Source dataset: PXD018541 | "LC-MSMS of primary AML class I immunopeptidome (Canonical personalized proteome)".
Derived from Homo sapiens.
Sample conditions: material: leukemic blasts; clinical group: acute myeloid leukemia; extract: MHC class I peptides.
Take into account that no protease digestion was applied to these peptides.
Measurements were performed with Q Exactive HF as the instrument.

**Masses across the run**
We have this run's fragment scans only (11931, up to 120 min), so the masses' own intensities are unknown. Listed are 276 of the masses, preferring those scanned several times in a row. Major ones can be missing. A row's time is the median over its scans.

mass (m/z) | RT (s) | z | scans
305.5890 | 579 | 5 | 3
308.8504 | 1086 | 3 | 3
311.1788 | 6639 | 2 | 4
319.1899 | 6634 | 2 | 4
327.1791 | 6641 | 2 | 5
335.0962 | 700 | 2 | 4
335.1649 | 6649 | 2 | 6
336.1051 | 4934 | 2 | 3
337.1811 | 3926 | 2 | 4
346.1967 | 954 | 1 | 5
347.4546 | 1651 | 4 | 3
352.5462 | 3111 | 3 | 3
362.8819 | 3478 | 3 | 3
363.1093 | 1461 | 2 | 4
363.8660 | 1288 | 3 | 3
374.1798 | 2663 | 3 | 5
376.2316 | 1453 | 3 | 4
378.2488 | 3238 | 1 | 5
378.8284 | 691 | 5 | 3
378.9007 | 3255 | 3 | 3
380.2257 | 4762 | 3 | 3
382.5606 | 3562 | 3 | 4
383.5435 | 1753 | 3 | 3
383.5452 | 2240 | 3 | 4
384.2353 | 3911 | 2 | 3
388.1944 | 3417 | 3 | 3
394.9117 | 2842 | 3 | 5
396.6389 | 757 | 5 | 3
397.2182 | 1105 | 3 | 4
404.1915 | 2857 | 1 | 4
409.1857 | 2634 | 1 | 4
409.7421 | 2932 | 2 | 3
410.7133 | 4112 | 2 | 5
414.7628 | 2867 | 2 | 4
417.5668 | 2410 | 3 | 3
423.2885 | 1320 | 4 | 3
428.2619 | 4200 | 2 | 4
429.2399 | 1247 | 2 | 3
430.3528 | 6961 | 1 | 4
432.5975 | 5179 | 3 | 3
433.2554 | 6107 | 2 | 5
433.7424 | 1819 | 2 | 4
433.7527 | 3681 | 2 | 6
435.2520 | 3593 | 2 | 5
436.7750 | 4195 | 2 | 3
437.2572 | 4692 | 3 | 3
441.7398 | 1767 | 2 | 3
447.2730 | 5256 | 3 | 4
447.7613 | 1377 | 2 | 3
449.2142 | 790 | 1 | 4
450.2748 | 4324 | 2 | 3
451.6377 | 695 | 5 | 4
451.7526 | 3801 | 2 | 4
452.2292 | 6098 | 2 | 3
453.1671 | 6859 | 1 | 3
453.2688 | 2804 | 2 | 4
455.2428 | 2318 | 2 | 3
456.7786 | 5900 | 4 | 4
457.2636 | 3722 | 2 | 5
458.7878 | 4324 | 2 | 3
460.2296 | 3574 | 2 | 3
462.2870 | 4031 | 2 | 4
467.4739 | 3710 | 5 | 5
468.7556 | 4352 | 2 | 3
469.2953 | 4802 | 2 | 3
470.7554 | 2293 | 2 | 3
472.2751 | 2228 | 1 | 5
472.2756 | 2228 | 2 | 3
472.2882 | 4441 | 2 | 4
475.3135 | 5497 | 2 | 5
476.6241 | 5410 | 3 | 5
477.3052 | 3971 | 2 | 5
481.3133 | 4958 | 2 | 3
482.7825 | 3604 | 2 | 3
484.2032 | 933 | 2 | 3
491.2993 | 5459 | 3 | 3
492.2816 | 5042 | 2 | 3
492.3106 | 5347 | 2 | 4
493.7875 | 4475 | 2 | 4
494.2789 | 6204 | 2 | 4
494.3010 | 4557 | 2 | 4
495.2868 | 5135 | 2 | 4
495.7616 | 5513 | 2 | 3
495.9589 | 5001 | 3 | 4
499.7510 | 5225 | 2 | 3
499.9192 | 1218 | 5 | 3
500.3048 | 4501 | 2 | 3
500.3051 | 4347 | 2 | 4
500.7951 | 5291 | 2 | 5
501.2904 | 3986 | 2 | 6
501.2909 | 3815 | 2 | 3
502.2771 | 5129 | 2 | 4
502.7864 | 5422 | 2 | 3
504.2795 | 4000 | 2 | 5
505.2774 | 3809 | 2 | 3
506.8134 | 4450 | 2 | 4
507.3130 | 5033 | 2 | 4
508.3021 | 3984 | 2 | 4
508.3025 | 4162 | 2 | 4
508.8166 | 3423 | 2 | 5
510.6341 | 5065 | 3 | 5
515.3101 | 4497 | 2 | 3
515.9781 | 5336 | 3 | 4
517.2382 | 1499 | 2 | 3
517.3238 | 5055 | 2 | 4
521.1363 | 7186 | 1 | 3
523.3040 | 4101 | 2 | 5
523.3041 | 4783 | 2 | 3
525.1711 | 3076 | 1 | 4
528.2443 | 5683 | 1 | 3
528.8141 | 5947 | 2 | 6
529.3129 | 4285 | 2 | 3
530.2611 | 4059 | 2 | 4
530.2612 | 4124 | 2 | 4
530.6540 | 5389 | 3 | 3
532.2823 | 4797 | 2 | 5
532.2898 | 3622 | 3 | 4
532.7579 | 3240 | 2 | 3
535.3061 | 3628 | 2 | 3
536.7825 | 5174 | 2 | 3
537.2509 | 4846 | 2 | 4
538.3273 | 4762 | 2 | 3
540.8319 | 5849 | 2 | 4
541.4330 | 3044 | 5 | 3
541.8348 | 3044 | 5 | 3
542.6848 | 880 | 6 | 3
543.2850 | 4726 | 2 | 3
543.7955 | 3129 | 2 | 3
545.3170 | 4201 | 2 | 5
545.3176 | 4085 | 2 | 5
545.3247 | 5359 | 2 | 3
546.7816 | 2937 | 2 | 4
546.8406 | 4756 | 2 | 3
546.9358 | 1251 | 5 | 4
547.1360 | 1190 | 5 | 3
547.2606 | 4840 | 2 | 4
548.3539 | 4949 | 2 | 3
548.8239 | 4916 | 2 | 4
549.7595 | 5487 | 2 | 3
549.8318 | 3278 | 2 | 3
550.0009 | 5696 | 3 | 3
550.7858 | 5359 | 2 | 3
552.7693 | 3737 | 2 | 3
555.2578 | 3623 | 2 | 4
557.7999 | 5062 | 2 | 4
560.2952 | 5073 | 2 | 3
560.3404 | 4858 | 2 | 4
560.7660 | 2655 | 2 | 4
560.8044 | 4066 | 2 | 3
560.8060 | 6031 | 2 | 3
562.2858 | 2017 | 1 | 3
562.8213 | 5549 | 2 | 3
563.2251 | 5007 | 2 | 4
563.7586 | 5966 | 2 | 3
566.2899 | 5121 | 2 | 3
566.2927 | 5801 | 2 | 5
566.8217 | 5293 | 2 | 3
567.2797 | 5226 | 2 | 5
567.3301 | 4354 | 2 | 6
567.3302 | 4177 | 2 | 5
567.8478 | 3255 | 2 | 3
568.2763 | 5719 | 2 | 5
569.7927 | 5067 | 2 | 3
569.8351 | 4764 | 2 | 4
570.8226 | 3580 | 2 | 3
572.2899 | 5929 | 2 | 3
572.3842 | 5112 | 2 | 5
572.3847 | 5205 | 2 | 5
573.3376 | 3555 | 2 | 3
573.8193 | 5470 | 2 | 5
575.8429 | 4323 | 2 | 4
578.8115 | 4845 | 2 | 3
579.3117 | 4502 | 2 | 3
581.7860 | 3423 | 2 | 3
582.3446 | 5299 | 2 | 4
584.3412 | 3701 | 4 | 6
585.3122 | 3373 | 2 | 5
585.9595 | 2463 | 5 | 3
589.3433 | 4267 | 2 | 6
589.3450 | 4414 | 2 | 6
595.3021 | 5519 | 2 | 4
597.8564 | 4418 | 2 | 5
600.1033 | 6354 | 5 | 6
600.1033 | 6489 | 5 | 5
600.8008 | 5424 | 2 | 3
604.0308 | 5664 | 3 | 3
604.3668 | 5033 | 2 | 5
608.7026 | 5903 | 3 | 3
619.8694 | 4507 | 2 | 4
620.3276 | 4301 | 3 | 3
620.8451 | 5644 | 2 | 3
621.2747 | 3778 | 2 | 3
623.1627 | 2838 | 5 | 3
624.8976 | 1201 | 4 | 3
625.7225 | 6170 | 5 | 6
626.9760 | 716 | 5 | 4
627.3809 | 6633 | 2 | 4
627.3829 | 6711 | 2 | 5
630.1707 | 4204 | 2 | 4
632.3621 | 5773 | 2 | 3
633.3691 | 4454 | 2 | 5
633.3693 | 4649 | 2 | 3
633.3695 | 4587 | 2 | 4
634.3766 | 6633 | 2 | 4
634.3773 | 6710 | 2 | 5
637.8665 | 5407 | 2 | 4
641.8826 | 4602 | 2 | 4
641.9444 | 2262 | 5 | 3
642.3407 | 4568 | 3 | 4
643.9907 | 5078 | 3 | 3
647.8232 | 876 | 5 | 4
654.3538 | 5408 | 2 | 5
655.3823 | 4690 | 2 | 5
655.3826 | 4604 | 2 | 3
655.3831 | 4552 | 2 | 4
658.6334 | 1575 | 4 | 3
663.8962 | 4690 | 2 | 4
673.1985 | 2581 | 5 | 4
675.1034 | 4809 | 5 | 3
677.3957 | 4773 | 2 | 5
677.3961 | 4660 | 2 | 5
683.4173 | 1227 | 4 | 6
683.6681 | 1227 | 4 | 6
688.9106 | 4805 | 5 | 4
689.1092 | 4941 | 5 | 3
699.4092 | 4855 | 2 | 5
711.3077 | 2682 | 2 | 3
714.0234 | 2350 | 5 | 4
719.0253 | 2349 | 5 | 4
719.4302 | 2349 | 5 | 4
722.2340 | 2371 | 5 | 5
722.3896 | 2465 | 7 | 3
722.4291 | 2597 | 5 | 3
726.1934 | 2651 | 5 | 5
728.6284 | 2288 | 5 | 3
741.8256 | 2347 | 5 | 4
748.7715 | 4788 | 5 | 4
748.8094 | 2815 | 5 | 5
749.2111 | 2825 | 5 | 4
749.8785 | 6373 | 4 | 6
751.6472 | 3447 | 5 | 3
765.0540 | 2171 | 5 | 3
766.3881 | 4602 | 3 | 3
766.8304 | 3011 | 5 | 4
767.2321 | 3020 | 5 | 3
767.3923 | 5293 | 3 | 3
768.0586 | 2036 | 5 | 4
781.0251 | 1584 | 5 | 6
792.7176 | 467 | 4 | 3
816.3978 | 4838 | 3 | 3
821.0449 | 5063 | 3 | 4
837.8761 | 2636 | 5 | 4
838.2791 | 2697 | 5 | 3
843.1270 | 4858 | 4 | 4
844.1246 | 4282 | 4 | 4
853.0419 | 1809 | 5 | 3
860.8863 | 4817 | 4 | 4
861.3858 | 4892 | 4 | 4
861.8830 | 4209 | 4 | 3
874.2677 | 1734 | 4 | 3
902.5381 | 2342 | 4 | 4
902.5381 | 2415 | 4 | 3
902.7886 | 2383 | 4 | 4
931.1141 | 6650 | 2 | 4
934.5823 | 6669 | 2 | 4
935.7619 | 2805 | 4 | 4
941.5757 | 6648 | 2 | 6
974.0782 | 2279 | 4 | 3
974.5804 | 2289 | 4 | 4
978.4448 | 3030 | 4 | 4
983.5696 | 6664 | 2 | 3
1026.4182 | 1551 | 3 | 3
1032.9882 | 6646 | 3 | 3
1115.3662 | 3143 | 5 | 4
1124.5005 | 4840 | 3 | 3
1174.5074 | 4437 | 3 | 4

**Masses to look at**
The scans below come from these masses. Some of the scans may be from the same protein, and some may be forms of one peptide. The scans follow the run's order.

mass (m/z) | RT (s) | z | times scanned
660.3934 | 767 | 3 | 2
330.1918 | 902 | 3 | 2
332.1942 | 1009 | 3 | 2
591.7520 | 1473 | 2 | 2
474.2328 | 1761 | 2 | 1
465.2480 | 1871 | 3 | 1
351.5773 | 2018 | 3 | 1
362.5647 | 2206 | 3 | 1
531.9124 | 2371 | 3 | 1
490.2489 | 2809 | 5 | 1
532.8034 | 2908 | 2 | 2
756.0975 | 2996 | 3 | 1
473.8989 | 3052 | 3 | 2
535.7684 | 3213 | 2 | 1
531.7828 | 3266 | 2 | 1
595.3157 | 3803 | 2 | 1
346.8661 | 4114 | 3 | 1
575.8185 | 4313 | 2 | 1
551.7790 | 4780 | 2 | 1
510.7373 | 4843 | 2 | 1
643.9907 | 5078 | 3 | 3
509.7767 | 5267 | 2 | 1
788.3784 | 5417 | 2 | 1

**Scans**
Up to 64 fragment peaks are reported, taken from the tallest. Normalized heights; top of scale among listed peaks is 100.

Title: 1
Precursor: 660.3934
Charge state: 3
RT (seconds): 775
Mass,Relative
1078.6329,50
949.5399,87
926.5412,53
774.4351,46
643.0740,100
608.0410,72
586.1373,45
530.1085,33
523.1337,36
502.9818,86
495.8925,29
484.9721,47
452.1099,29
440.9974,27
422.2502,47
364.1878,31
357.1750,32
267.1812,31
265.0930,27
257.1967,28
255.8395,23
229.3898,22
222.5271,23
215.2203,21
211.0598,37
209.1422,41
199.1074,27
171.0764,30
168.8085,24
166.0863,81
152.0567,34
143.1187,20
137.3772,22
Possible sequences:
* KGVHSHKKKKIRTSPTF | 90%
Fragment matches: 166.0863 -> y1 | 257.1967 -> a3 | 267.1812 -> b3-H2O | 364.1878 -> y3 | 422.2502 -> b4 | 774.4351 -> b7 | 949.5399 -> y8

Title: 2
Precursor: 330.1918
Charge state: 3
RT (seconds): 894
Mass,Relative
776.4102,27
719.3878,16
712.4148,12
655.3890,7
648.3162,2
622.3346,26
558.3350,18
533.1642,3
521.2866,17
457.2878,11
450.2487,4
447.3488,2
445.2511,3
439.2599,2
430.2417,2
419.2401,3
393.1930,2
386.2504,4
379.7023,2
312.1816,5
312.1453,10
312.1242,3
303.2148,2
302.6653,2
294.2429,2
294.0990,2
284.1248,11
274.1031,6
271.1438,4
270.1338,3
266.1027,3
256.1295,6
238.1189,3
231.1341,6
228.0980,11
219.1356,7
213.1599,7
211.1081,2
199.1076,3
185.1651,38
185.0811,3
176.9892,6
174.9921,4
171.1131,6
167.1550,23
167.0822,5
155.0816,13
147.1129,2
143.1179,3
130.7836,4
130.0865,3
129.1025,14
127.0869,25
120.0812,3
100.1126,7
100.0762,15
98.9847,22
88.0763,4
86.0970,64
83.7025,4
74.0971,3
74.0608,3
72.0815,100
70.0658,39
Possible sequences:
* VLGPTAM(ox)RK | 99%
Fragment matches: 70.0658 -> P immonium | 72.0815 -> V immonium | 74.0608 -> y1²⁺ | 86.0970 -> L/I immonium | 127.0869 -> GP-CO internal | 129.1025 -> y1-H2O | 130.0865 -> y1-NH3 | 143.1179 -> LG-CO internal | 147.1129 -> y1 | 155.0816 -> GP internal | 171.1131 -> LG internal | 185.1651 -> a2 | 199.1076 -> PT internal | 213.1599 -> b2 | 238.1189 -> GPT-H2O internal | 256.1295 -> GPT internal | 302.6653 -> y5-H2O²⁺ | 303.2148 -> y2 | 379.7023 -> y7-H2O²⁺ | 386.2504 -> y3-CH4SO | 445.2511 -> y8²⁺ | 450.2487 -> y3 | 457.2878 -> y4-CH4SO | 521.2866 -> y4 | 558.3350 -> y5-CH4SO | 622.3346 -> y5 | 655.3890 -> y6-CH4SO | 712.4148 -> y7-CH4SO | 719.3878 -> y6 | 776.4102 -> y7

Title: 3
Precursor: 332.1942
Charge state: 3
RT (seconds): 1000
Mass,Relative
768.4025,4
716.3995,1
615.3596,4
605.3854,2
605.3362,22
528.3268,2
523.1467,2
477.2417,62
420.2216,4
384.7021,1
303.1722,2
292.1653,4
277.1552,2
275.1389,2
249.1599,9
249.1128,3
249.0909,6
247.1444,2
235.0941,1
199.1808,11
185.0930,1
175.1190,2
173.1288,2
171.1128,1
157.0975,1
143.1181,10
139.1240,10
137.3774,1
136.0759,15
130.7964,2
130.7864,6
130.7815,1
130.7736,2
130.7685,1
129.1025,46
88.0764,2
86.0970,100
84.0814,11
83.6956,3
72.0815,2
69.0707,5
Possible sequences:
* IIYKGGTSR | 99%
Fragment matches: 84.0814 -> K-NH3 immonium | 86.0970 -> L/I immonium | 136.0759 -> Y immonium | 175.1190 -> y1 | 199.1808 -> a2 | 249.1599 -> IY-CO internal | 277.1552 -> IY internal | 292.1653 -> YK internal | 303.1722 -> y6²⁺ | 384.7021 -> y7²⁺ | 420.2216 -> y4 | 477.2417 -> y5 | 605.3362 -> y6 | 716.3995 -> b7-NH3 | 768.4025 -> y7

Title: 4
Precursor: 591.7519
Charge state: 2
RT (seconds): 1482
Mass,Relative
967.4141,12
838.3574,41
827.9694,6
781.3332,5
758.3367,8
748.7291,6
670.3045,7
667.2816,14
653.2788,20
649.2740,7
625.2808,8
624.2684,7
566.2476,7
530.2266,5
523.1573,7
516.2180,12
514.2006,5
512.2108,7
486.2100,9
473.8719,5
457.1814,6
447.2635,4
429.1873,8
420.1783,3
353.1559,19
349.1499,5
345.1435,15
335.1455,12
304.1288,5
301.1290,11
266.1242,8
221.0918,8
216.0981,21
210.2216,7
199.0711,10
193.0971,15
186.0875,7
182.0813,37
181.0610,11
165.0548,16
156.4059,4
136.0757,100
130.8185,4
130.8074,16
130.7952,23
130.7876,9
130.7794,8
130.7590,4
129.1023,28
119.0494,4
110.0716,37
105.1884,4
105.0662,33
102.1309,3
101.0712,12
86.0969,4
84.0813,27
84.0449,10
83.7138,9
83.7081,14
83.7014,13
Possible sequences:
* SQHYHQGYY | 99%
Fragment matches: 84.0449 -> Q-NH3 immonium | 101.0712 -> Q immonium | 110.0716 -> H immonium | 136.0757 -> Y immonium | 182.0813 -> y1 | 186.0875 -> QG internal | 193.0971 -> GY-CO internal | 199.0711 -> b2-NH3 | 216.0981 -> b2 | 221.0918 -> GY internal | 266.1242 -> QH internal | 301.1290 -> HY internal | 335.1455 -> b3-H2O | 345.1435 -> y2 | 349.1499 -> QGY internal | 353.1559 -> b3 | 429.1873 -> QHY internal | 486.2100 -> YHQG internal | 512.2108 -> y4-H2O | 516.2180 -> b4 | 530.2266 -> y4 | 566.2476 -> QHYH internal | 625.2808 -> a5 | 653.2788 -> b5 | 667.2816 -> y5 | 781.3332 -> b6 | 838.3574 -> b7 | 967.4141 -> y7

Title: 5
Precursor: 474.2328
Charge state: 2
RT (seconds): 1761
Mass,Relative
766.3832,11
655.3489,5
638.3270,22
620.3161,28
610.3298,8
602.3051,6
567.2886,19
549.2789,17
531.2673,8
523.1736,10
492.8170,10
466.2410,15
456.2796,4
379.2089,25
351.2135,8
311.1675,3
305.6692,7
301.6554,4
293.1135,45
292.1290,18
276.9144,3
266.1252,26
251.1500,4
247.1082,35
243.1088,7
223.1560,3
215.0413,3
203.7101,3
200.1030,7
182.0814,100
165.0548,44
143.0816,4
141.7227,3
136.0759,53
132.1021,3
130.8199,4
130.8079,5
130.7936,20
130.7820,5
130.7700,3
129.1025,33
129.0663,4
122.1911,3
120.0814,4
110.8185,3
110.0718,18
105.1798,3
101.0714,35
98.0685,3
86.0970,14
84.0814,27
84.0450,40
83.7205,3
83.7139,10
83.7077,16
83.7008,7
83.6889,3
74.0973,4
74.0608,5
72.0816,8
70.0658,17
Possible sequences:
* AGHLSTAQY | 99%
Fragment matches: 74.0608 -> T immonium | 84.0450 -> Q-NH3 immonium | 86.0970 -> L/I immonium | 101.0714 -> a2 | 110.0718 -> H immonium | 129.0663 -> b2 | 136.0759 -> Y immonium | 182.0814 -> y1 | 200.1030 -> AQ internal | 223.1560 -> HL-CO internal | 251.1500 -> HL internal | 266.1252 -> b3 | 292.1290 -> y2-H2O | 293.1135 -> y2-NH3 | 351.2135 -> a4 | 379.2089 -> b4 | 466.2410 -> b5 | 549.2789 -> b6-H2O | 567.2886 -> b6 | 610.3298 -> a7 | 620.3161 -> b7-H2O | 638.3270 -> b7 | 766.3832 -> b8

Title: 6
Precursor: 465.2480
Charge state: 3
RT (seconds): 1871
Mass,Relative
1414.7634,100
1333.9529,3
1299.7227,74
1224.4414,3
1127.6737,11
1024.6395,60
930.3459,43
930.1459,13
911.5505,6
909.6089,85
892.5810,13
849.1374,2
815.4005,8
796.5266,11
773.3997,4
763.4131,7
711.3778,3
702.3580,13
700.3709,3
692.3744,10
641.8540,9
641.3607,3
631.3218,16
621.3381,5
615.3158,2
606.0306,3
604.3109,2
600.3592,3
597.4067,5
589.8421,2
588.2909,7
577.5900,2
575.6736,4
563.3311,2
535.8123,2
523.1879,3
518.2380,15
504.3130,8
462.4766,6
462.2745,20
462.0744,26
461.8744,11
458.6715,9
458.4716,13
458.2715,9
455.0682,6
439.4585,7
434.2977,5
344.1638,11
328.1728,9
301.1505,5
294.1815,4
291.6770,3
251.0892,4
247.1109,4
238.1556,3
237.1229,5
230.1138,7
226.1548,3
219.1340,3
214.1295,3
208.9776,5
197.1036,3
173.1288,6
Possible sequences:
* RTMELAAQSMKK | 90%
Fragment matches: 518.2380 -> b4 | 604.3109 -> y5-NH3 | 621.3381 -> y5 | 631.3218 -> b5 | 692.3744 -> y6 | 702.3580 -> b6 | 763.4131 -> y7 | 773.3997 -> b7

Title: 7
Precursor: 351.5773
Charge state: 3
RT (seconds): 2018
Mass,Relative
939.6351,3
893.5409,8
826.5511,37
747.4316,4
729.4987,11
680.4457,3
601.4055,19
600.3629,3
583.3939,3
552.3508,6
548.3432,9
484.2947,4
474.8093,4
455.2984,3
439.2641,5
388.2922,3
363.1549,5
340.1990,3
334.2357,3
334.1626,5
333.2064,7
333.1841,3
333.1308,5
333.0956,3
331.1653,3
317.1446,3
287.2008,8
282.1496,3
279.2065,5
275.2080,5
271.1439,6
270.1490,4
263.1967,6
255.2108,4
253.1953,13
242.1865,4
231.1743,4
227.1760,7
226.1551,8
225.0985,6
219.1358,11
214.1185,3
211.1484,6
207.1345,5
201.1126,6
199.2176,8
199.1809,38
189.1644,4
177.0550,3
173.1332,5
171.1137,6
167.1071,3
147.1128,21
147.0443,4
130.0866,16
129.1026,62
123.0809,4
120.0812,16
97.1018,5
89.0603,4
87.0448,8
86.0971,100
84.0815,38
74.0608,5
Possible sequences:
* ILPKNVLKK | 99%
Fragment matches: 74.0608 -> y1²⁺ | 84.0815 -> K-NH3 immonium | 86.0971 -> L/I immonium | 129.1026 -> y1-H2O | 130.0866 -> y1-NH3 | 147.1128 -> y1 | 199.1809 -> a2 | 214.1185 -> NV internal | 226.1551 -> PK internal | 227.1760 -> b2 | 242.1865 -> LK internal | 275.2080 -> y2 | 340.1990 -> PKN internal | 388.2922 -> y3 | 439.2641 -> PKNV internal | 455.2984 -> KNVL internal | 552.3508 -> PKNVL internal | 601.4055 -> y5 | 680.4457 -> PKNVLK internal | 729.4987 -> y6 | 826.5511 -> y7 | 939.6351 -> y8

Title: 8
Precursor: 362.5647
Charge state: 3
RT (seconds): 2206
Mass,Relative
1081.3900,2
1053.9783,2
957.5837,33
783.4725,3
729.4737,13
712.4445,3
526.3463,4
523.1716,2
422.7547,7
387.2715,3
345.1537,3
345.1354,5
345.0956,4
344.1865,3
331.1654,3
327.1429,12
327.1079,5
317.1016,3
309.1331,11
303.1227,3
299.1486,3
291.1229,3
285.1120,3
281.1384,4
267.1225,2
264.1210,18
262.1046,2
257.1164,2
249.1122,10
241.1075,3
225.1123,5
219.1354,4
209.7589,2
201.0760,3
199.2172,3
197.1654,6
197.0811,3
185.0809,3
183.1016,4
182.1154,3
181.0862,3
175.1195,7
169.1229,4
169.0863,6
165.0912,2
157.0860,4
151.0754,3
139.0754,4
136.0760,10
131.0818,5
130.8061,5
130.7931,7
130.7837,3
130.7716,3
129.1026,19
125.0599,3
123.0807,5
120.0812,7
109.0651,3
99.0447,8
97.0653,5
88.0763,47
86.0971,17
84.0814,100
Possible sequences:
* KLDSVRVLR | 99%
Fragment matches: 84.0814 -> K-NH3 immonium | 86.0971 -> L/I immonium | 175.1195 -> y1 | 387.2715 -> y3 | 422.7547 -> y7²⁺ | 526.3463 -> y4-NH3 | 712.4445 -> y6-NH3 | 729.4737 -> y6 | 957.5837 -> y8

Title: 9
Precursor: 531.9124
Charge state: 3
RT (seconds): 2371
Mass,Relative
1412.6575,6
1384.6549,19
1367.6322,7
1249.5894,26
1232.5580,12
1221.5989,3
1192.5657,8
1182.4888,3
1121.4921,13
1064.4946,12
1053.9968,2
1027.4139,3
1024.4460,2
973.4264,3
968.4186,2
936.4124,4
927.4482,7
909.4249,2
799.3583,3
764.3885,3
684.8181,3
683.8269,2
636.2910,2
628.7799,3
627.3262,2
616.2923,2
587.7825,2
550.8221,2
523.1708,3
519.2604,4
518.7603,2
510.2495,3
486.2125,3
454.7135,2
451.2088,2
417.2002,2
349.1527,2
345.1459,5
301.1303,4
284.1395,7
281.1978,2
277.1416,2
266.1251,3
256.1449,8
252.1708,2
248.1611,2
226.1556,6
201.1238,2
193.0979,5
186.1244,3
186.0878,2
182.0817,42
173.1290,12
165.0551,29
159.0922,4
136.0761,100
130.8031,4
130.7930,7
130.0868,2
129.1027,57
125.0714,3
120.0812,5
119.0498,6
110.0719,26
Relative to scan 4, this peptide measures about 411.23 Da heavier. Shared peaks include scan 4's y1 and y2. Shifted by that mass: scan 4's b2 to 627.3262 (b5 here), b3 to 764.3885 (b6 here), b4 to 927.4482 (b7 here), b6 to 1192.5657 (b9 here), b7 to 1249.5894 (b10 here).
Possible sequences:
* KPWSQHYHQGYY | 99%
Fragment matches: 110.0719 -> H immonium | 136.0761 -> Y immonium | 159.0922 -> W immonium | 182.0817 -> y1 | 186.0878 -> QG internal | 226.1556 -> b2 | 256.1449 -> PW-CO internal | 266.1251 -> QH internal | 284.1395 -> PW internal | 301.1303 -> HY internal | 345.1459 -> y2 | 349.1527 -> QGY internal | 486.2125 -> YHQG internal | 587.7825 -> b9-H2O²⁺ | 616.2923 -> b10-H2O²⁺ | 627.3262 -> b5 | 636.2910 -> PWSQH internal | 764.3885 -> b6 | 799.3583 -> PWSQHY internal | 927.4482 -> b7 | 1182.4888 -> y9 | 1192.5657 -> b9 | 1221.5989 -> a10 | 1232.5580 -> b10-NH3 | 1249.5894 -> b10 | 1384.6549 -> a11 | 1412.6575 -> b11

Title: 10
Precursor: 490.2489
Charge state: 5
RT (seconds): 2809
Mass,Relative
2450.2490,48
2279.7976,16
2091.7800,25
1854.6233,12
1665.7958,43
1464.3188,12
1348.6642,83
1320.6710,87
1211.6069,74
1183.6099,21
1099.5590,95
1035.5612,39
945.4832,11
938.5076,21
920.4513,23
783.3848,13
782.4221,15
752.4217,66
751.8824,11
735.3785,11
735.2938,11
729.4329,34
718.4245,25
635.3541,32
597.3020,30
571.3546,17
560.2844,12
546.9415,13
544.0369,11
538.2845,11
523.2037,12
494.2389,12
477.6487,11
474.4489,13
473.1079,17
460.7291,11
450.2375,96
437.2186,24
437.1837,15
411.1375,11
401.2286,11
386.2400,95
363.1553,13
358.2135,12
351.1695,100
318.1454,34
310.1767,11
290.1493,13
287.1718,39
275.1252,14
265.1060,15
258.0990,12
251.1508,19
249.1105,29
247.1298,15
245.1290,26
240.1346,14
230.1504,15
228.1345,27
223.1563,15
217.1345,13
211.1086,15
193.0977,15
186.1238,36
Possible sequences:
* HHRINFDKYHPGYFGKVGM(ox)K | 98%
Fragment matches: 230.1504 -> y2-CH4SO | 247.1298 -> a2 | 275.1252 -> b2 | 287.1718 -> y3-CH4SO | 318.1454 -> PGY internal | 351.1695 -> y3 | 386.2400 -> y4-CH4SO | 450.2375 -> y4 | 460.7291 -> b7²⁺ | 571.3546 -> y6-CH4SO | 635.3541 -> y6 | 718.4245 -> y7-CH4SO | 782.4221 -> y7 | 920.4513 -> b7 | 938.5076 -> y9-CH4SO | 945.4832 -> y8 | 1035.5612 -> y10-CH4SO | 1099.5590 -> y10 | 1183.6099 -> a9 | 1211.6069 -> b9 | 1320.6710 -> a10 | 1348.6642 -> b10 | 1665.7958 -> b13

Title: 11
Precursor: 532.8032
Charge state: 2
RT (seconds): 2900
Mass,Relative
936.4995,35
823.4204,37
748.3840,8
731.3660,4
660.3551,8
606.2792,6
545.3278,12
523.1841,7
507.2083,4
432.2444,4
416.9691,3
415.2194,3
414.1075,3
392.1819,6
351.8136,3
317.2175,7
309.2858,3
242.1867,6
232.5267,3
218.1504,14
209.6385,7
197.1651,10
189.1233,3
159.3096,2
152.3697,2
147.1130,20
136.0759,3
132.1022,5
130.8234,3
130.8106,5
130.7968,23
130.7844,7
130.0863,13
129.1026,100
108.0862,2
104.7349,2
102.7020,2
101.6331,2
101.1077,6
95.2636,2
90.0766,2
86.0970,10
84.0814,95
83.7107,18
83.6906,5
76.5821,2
Possible sequences:
* KLYDIDVAK | 99%
Fragment matches: 84.0814 -> K-NH3 immonium | 86.0970 -> L/I immonium | 101.1077 -> a1 | 129.1026 -> y1-H2O | 130.0863 -> y1-NH3 | 136.0759 -> Y immonium | 147.1130 -> y1 | 218.1504 -> y2 | 242.1867 -> b2 | 317.2175 -> y3 | 392.1819 -> LYD internal | 415.2194 -> y4-NH3 | 432.2444 -> y4 | 507.2083 -> YDID internal | 545.3278 -> y5 | 660.3551 -> y6 | 731.3660 -> b6-NH3 | 748.3840 -> b6 | 823.4204 -> y7 | 936.4995 -> y8

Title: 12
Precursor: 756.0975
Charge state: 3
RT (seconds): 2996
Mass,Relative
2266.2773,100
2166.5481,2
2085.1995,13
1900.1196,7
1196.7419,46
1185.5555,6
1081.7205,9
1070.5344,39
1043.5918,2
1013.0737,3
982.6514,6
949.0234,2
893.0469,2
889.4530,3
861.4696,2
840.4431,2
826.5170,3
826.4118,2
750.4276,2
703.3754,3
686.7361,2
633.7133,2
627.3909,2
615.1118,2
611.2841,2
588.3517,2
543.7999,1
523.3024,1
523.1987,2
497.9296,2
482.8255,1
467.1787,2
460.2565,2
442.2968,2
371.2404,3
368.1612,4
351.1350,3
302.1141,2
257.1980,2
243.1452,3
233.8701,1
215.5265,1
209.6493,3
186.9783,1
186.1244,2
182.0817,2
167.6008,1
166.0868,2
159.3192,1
Possible sequences:
* GGKKGAKKKVVDPFSKKDWY | 99%
Fragment matches: 182.0817 -> y1 | 186.1244 -> b4²⁺ | 243.1452 -> b3 | 257.1980 -> KK internal | 302.1141 -> DW internal | 368.1612 -> y2 | 371.2404 -> b4 | 442.2968 -> b9²⁺ | 460.2565 -> PFSK internal | 482.8255 -> b10-H2O²⁺ | 588.3517 -> PFSKK internal | 611.2841 -> y4 | 627.3909 -> b7 | 703.3754 -> PFSKKD internal | 750.4276 -> prec-NH3³⁺ | 826.4118 -> y6 | 982.6514 -> b10 | 1070.5344 -> y8 | 1081.7205 -> b11 | 1185.5555 -> y9 | 1196.7419 -> b12 | 2085.1995 -> b19 | 2266.2773 -> prec

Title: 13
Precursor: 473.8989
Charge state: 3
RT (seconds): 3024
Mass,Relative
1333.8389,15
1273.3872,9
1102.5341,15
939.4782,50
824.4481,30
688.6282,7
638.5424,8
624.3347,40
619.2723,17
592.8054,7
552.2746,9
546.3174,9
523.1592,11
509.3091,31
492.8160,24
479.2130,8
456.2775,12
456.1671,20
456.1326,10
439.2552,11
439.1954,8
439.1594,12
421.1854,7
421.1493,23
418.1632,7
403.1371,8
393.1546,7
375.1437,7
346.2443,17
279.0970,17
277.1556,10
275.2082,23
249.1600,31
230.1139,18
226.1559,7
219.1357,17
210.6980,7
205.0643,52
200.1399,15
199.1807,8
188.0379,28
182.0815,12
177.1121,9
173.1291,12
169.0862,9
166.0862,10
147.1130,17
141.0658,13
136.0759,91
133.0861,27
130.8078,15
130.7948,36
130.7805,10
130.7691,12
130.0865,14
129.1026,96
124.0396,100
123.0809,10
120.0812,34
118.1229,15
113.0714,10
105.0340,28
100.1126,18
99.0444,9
Possible sequences:
* GM(ox)IYDSLDYAKK | 99%
Fragment matches: 129.1026 -> y1-H2O | 130.0865 -> y1-NH3 | 136.0759 -> Y immonium | 141.0658 -> b2-CH4SO | 147.1130 -> y1 | 205.0643 -> b2 | 275.2082 -> y2 | 346.2443 -> y3 | 479.2130 -> IYDS internal | 509.3091 -> y4 | 619.2723 -> b6-CH4SO | 624.3347 -> y5 | 824.4481 -> y7 | 939.4782 -> y8 | 1102.5341 -> y9

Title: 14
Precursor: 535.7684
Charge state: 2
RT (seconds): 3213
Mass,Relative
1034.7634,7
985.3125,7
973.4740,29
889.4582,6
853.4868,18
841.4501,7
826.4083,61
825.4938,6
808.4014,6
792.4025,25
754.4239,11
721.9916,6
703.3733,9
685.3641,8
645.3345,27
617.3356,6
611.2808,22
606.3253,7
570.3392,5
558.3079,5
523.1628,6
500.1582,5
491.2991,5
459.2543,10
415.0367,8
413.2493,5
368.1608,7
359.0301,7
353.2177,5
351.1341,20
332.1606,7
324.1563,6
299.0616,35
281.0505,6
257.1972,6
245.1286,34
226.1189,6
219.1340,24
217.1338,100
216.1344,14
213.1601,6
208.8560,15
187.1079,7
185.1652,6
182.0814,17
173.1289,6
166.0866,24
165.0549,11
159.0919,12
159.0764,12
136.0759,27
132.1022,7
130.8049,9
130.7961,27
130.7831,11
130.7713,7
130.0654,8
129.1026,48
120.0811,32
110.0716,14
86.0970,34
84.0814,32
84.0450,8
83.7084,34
Against scan 12, the neutral mass is about 1195.75 Da lighter. The peaks in common include that scan's y1, y2, y4 and y6. Shifted by that mass: that scan's b19 to 889.4582 (b7 here).
Possible sequences:
* PFSKKDWY | 99%
Fragment matches: 84.0814 -> K-NH3 immonium | 120.0811 -> F immonium | 136.0759 -> Y immonium | 159.0919 -> W immonium | 182.0814 -> y1 | 217.1338 -> a2 | 245.1286 -> b2 | 332.1606 -> b3 | 368.1608 -> y2 | 459.2543 -> SKKD internal | 491.2991 -> FSKK internal | 558.3079 -> KKDW internal | 570.3392 -> b5-H2O | 611.2808 -> y4 | 685.3641 -> b6-H2O | 703.3733 -> b6 | 808.4014 -> y6-H2O | 826.4083 -> y6 | 889.4582 -> b7 | 973.4740 -> y7

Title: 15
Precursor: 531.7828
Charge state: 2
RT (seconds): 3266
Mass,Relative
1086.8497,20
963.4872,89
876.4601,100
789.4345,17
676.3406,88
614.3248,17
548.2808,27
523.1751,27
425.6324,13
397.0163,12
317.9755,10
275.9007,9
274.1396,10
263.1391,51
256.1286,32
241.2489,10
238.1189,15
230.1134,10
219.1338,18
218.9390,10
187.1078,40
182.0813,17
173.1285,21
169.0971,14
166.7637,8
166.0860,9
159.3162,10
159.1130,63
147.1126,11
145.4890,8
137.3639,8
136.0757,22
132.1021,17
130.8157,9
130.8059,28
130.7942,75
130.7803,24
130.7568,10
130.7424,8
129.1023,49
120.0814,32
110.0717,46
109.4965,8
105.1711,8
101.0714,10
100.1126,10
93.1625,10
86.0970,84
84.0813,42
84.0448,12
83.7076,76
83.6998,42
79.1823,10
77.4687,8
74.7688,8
Possible sequences:
* VSSLQREPF | 99%
Fragment matches: 84.0448 -> E-H2O immonium | 86.0970 -> L/I immonium | 101.0714 -> Q immonium | 120.0814 -> F immonium | 159.1130 -> a2 | 166.0860 -> y1 | 169.0971 -> b2-H2O | 187.1078 -> b2 | 256.1286 -> b3-H2O | 263.1391 -> y2 | 274.1396 -> b3 | 548.2808 -> y4 | 676.3406 -> y5 | 876.4601 -> y7 | 963.4872 -> y8

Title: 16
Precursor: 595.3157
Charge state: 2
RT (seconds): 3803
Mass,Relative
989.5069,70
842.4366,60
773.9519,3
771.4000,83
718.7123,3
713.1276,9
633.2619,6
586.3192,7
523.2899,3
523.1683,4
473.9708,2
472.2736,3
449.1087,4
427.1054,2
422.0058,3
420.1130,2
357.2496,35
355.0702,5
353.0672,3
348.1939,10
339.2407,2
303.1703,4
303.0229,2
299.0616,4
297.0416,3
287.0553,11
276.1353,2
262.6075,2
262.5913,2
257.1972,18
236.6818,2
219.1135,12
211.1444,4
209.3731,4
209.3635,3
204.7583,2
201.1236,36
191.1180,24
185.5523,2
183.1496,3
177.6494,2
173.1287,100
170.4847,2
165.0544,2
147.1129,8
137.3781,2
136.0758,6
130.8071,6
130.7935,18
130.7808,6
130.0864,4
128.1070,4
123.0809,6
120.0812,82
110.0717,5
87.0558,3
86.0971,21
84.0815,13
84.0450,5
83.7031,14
Possible sequences:
* SIFAGQNDPLK | 99%
Fragment matches: 84.0450 -> Q-NH3 immonium | 84.0815 -> K-NH3 immonium | 86.0971 -> L/I immonium | 87.0558 -> N immonium | 120.0812 -> F immonium | 130.0864 -> y1-NH3 | 147.1129 -> y1 | 173.1287 -> a2 | 183.1496 -> PL-CO internal | 191.1180 -> FA-CO internal | 201.1236 -> b2 | 211.1444 -> PL internal | 219.1135 -> FA internal | 276.1353 -> FAG internal | 339.2407 -> y3-H2O | 348.1939 -> b3 | 357.2496 -> y3 | 472.2736 -> y4 | 586.3192 -> y5 | 771.4000 -> y7 | 842.4366 -> y8 | 989.5069 -> y9

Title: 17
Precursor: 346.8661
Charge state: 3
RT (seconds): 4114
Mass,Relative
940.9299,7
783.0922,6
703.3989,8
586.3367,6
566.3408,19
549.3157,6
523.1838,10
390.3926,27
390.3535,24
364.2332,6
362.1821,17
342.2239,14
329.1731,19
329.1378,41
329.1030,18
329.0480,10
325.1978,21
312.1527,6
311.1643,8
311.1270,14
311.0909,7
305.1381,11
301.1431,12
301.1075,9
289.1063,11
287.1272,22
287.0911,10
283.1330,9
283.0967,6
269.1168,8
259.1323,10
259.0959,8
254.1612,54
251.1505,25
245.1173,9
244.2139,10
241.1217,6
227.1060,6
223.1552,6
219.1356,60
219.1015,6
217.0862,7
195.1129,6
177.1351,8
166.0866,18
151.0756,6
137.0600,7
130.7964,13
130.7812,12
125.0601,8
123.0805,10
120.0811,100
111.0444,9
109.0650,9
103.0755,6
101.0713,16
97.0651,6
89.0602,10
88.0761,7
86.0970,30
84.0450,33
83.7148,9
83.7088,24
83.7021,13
Possible sequences:
* RPAQLHIGF | 99%
Fragment matches: 84.0450 -> Q-NH3 immonium | 86.0970 -> L/I immonium | 101.0713 -> Q immonium | 120.0811 -> F immonium | 166.0866 -> y1 | 254.1612 -> b2 | 325.1978 -> b3 | 364.2332 -> LHI internal | 549.3157 -> b5-NH3 | 566.3408 -> b5 | 586.3367 -> y5 | 703.3989 -> b6

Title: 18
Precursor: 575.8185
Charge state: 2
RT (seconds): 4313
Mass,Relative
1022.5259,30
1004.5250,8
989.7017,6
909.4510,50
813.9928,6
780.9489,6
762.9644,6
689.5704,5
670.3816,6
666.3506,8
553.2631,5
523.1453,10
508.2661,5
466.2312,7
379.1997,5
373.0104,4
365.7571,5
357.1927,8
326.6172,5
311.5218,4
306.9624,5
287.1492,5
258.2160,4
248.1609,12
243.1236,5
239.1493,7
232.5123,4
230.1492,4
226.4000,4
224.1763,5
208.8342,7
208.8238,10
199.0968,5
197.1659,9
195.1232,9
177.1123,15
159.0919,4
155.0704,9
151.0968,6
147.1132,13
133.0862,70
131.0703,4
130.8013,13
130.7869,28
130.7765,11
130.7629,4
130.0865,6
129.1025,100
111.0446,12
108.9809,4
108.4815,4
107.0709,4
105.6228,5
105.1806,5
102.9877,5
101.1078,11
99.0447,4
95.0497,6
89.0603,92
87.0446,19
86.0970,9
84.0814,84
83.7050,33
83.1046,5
Possible sequences:
* KLGWLSSMTK | 99%
Fragment matches: 84.0814 -> K-NH3 immonium | 86.0970 -> L/I immonium | 101.1078 -> a1 | 129.1025 -> y1-H2O | 130.0865 -> y1-NH3 | 147.1132 -> y1 | 159.0919 -> W immonium | 224.1763 -> b2-H2O | 230.1492 -> y2-H2O | 248.1609 -> y2 | 357.1927 -> LGW internal | 379.1997 -> y3 | 466.2312 -> y4 | 553.2631 -> y5 | 666.3506 -> y6 | 909.4510 -> y8 | 1004.5250 -> b9 | 1022.5259 -> y9

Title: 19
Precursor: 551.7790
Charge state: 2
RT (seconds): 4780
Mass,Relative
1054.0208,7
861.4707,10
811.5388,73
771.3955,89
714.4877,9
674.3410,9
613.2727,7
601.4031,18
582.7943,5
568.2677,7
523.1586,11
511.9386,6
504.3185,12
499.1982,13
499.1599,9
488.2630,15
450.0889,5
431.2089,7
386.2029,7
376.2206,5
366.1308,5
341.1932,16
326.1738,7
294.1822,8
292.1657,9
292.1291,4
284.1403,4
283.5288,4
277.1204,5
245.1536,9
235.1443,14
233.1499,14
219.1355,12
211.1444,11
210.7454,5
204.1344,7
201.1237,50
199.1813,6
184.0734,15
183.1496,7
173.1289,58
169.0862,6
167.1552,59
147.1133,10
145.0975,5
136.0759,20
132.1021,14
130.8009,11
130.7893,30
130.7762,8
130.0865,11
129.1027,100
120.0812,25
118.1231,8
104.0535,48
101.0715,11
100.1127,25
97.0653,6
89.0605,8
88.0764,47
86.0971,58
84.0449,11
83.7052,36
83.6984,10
Possible sequences:
* SLMPWFHGK | 99%
Fragment matches: 86.0971 -> L/I immonium | 104.0535 -> M immonium | 120.0812 -> F immonium | 129.1027 -> y1-H2O | 130.0865 -> y1-NH3 | 147.1133 -> y1 | 173.1289 -> a2 | 201.1237 -> b2 | 204.1344 -> y2 | 341.1932 -> y3 | 386.2029 -> y6²⁺ | 431.2089 -> PWF internal | 488.2630 -> y4 | 568.2677 -> PWFH internal | 674.3410 -> y5 | 771.3955 -> y6

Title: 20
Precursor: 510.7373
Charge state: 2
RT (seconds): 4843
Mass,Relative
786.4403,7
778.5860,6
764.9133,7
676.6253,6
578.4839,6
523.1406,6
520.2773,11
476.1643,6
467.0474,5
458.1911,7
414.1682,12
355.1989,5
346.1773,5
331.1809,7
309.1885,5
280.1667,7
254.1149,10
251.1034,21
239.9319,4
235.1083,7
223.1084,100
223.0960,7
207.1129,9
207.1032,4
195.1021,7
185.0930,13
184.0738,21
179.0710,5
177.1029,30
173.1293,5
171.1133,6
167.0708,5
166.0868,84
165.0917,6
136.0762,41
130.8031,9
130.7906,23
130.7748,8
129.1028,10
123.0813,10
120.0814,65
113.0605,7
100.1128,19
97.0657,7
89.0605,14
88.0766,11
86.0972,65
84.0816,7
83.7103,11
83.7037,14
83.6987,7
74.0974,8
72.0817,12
Possible sequences:
* SYYSPSIGF | 99%
Fragment matches: 86.0972 -> L/I immonium | 120.0814 -> F immonium | 136.0762 -> Y immonium | 166.0868 -> y1 | 171.1133 -> IG internal | 185.0930 -> SP internal | 223.1084 -> y2 | 251.1034 -> b2 | 355.1989 -> PSIG internal | 414.1682 -> b3 | 520.2773 -> y5

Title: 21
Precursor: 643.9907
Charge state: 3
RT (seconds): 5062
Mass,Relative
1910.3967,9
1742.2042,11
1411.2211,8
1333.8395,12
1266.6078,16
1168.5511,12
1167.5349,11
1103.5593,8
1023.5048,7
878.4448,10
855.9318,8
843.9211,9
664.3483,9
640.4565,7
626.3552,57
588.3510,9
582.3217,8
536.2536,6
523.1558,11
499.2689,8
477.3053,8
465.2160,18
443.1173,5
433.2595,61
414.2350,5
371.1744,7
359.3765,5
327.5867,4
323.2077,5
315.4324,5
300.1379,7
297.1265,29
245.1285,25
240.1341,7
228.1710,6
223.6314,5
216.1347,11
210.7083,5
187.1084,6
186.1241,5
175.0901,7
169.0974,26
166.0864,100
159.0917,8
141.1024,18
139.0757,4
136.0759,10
Possible sequences:
* PFSKKDWYDVKAPAMF | 99%
Fragment matches: 136.0759 -> Y immonium | 141.1024 -> AP-CO internal | 159.0917 -> W immonium | 166.0864 -> y1 | 169.0974 -> AP internal | 216.1347 -> SK internal | 228.1710 -> VK internal | 240.1341 -> APA internal | 245.1285 -> b2 | 297.1265 -> y2 | 300.1379 -> PAM internal | 371.1744 -> APAM internal | 414.2350 -> DVKA internal | 465.2160 -> y4 | 536.2536 -> y5 | 588.3510 -> b5 | 664.3483 -> y6 | 878.4448 -> y8 | 1023.5048 -> y9-H2O | 1266.6078 -> b10

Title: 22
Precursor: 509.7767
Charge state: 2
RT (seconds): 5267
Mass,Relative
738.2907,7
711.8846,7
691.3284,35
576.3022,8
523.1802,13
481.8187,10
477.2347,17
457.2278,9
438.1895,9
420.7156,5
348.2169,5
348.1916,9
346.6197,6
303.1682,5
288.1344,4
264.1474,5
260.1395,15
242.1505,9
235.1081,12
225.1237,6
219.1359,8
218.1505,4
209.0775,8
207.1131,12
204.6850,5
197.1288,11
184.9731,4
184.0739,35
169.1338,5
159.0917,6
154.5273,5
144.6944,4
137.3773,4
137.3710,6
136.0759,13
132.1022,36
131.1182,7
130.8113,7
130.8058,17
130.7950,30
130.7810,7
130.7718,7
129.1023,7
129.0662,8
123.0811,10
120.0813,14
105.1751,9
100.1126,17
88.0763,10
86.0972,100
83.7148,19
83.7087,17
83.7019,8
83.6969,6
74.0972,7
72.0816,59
Possible sequences:
* YAIEVDPVL | 99%
Fragment matches: 72.0816 -> V immonium | 86.0972 -> L/I immonium | 132.1022 -> y1 | 136.0759 -> Y immonium | 169.1338 -> PV-CO internal | 197.1288 -> PV internal | 207.1131 -> a2 | 235.1081 -> b2 | 348.1916 -> b3 | 457.2278 -> IEVD internal | 477.2347 -> b4 | 576.3022 -> b5 | 691.3284 -> b6

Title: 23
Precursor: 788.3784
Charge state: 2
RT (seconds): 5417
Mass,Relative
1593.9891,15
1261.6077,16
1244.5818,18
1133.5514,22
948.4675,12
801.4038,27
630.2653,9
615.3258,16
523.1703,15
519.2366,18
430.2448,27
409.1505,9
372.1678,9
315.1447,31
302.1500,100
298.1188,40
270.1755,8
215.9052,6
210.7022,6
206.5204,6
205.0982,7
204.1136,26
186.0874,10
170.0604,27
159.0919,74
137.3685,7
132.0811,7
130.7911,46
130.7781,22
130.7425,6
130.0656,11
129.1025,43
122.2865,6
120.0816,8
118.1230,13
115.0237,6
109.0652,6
Possible sequences:
* WQQGQFWGQKPW | 99%
Fragment matches: 120.0816 -> F immonium | 159.0919 -> W immonium | 186.0874 -> QG internal | 205.0982 -> y1 | 298.1188 -> b2-NH3 | 302.1500 -> y2 | 315.1447 -> b2 | 372.1678 -> WGQ internal | 430.2448 -> y3 | 519.2366 -> GQFW internal | 615.3258 -> y5 | 801.4038 -> y6 | 948.4675 -> y7 | 1133.5514 -> y9 | 1244.5818 -> y10-NH3 | 1261.6077 -> y10

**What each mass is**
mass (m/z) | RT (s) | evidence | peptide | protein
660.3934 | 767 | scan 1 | KGVHSHKKKKIRTSPTF | RPL23A
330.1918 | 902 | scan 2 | VLGPTAM(ox)RK | MPO
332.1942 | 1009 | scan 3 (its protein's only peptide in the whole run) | IIYKGGTSR | GSN (rests on one peptide)
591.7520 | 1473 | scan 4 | SQHYHQGYY | HNRNPU
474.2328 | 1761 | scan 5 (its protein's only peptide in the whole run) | AGHLSTAQY | EIF4G1 (rests on one peptide)
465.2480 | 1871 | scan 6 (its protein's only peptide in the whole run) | RTMELAAQSMKK | CHMP4A (rests on one peptide)
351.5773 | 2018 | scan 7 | ILPKNVLKK | PRPF8
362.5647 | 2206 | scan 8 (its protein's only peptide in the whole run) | KLDSVRVLR | MYC (rests on one peptide)
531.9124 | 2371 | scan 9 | KPWSQHYHQGYY | HNRNPU
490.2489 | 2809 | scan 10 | HHRINFDKYHPGYFGKVGM(ox)K | RPL27A
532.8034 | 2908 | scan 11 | KLYDIDVAK | RPL23A
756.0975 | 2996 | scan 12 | GGKKGAKKKVVDPFSKKDWY | RPS3A
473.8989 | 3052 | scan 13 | GM(ox)IYDSLDYAKK | RPS24
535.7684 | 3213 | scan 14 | PFSKKDWY | RPS3A
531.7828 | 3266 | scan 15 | VSSLQREPF | DEK
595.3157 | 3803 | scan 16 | SIFAGQNDPLK | MAP4
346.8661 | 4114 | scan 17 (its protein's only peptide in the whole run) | RPAQLHIGF | UBA1 (rests on one peptide)
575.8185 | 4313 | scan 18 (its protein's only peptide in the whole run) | KLGWLSSMTK | COG1 (rests on one peptide)
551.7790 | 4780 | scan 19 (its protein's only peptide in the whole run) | SLMPWFHGK | CSK (or a close relative) (rests on one peptide)
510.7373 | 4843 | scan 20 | SYYSPSIGF | YTHDF2
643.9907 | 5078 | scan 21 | PFSKKDWYDVKAPAMF | RPS3A
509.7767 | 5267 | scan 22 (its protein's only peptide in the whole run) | YAIEVDPVL | NT5C3A (rests on one peptide)
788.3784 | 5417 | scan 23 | WQQGQFWGQKPW | HNRNPU

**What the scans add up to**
- Scans 1 and 11: 2 peptides of Large ribosomal subunit protein uL23 (RPL23A, P62750). These scans cover residues 30-46 and 115-123 of its 156 residues.
- Scans 4, 9 and 23: 3 peptides of Heterogeneous nuclear ribonucleoprotein U (HNRNPU, Q00839). These scans cover residues 805-825 of its 825 residues.
- Scans 12, 14 and 21: 3 peptides of Small ribosomal subunit protein eS1 (RPS3A, P61247). These scans cover residues 12-39 of its 264 residues.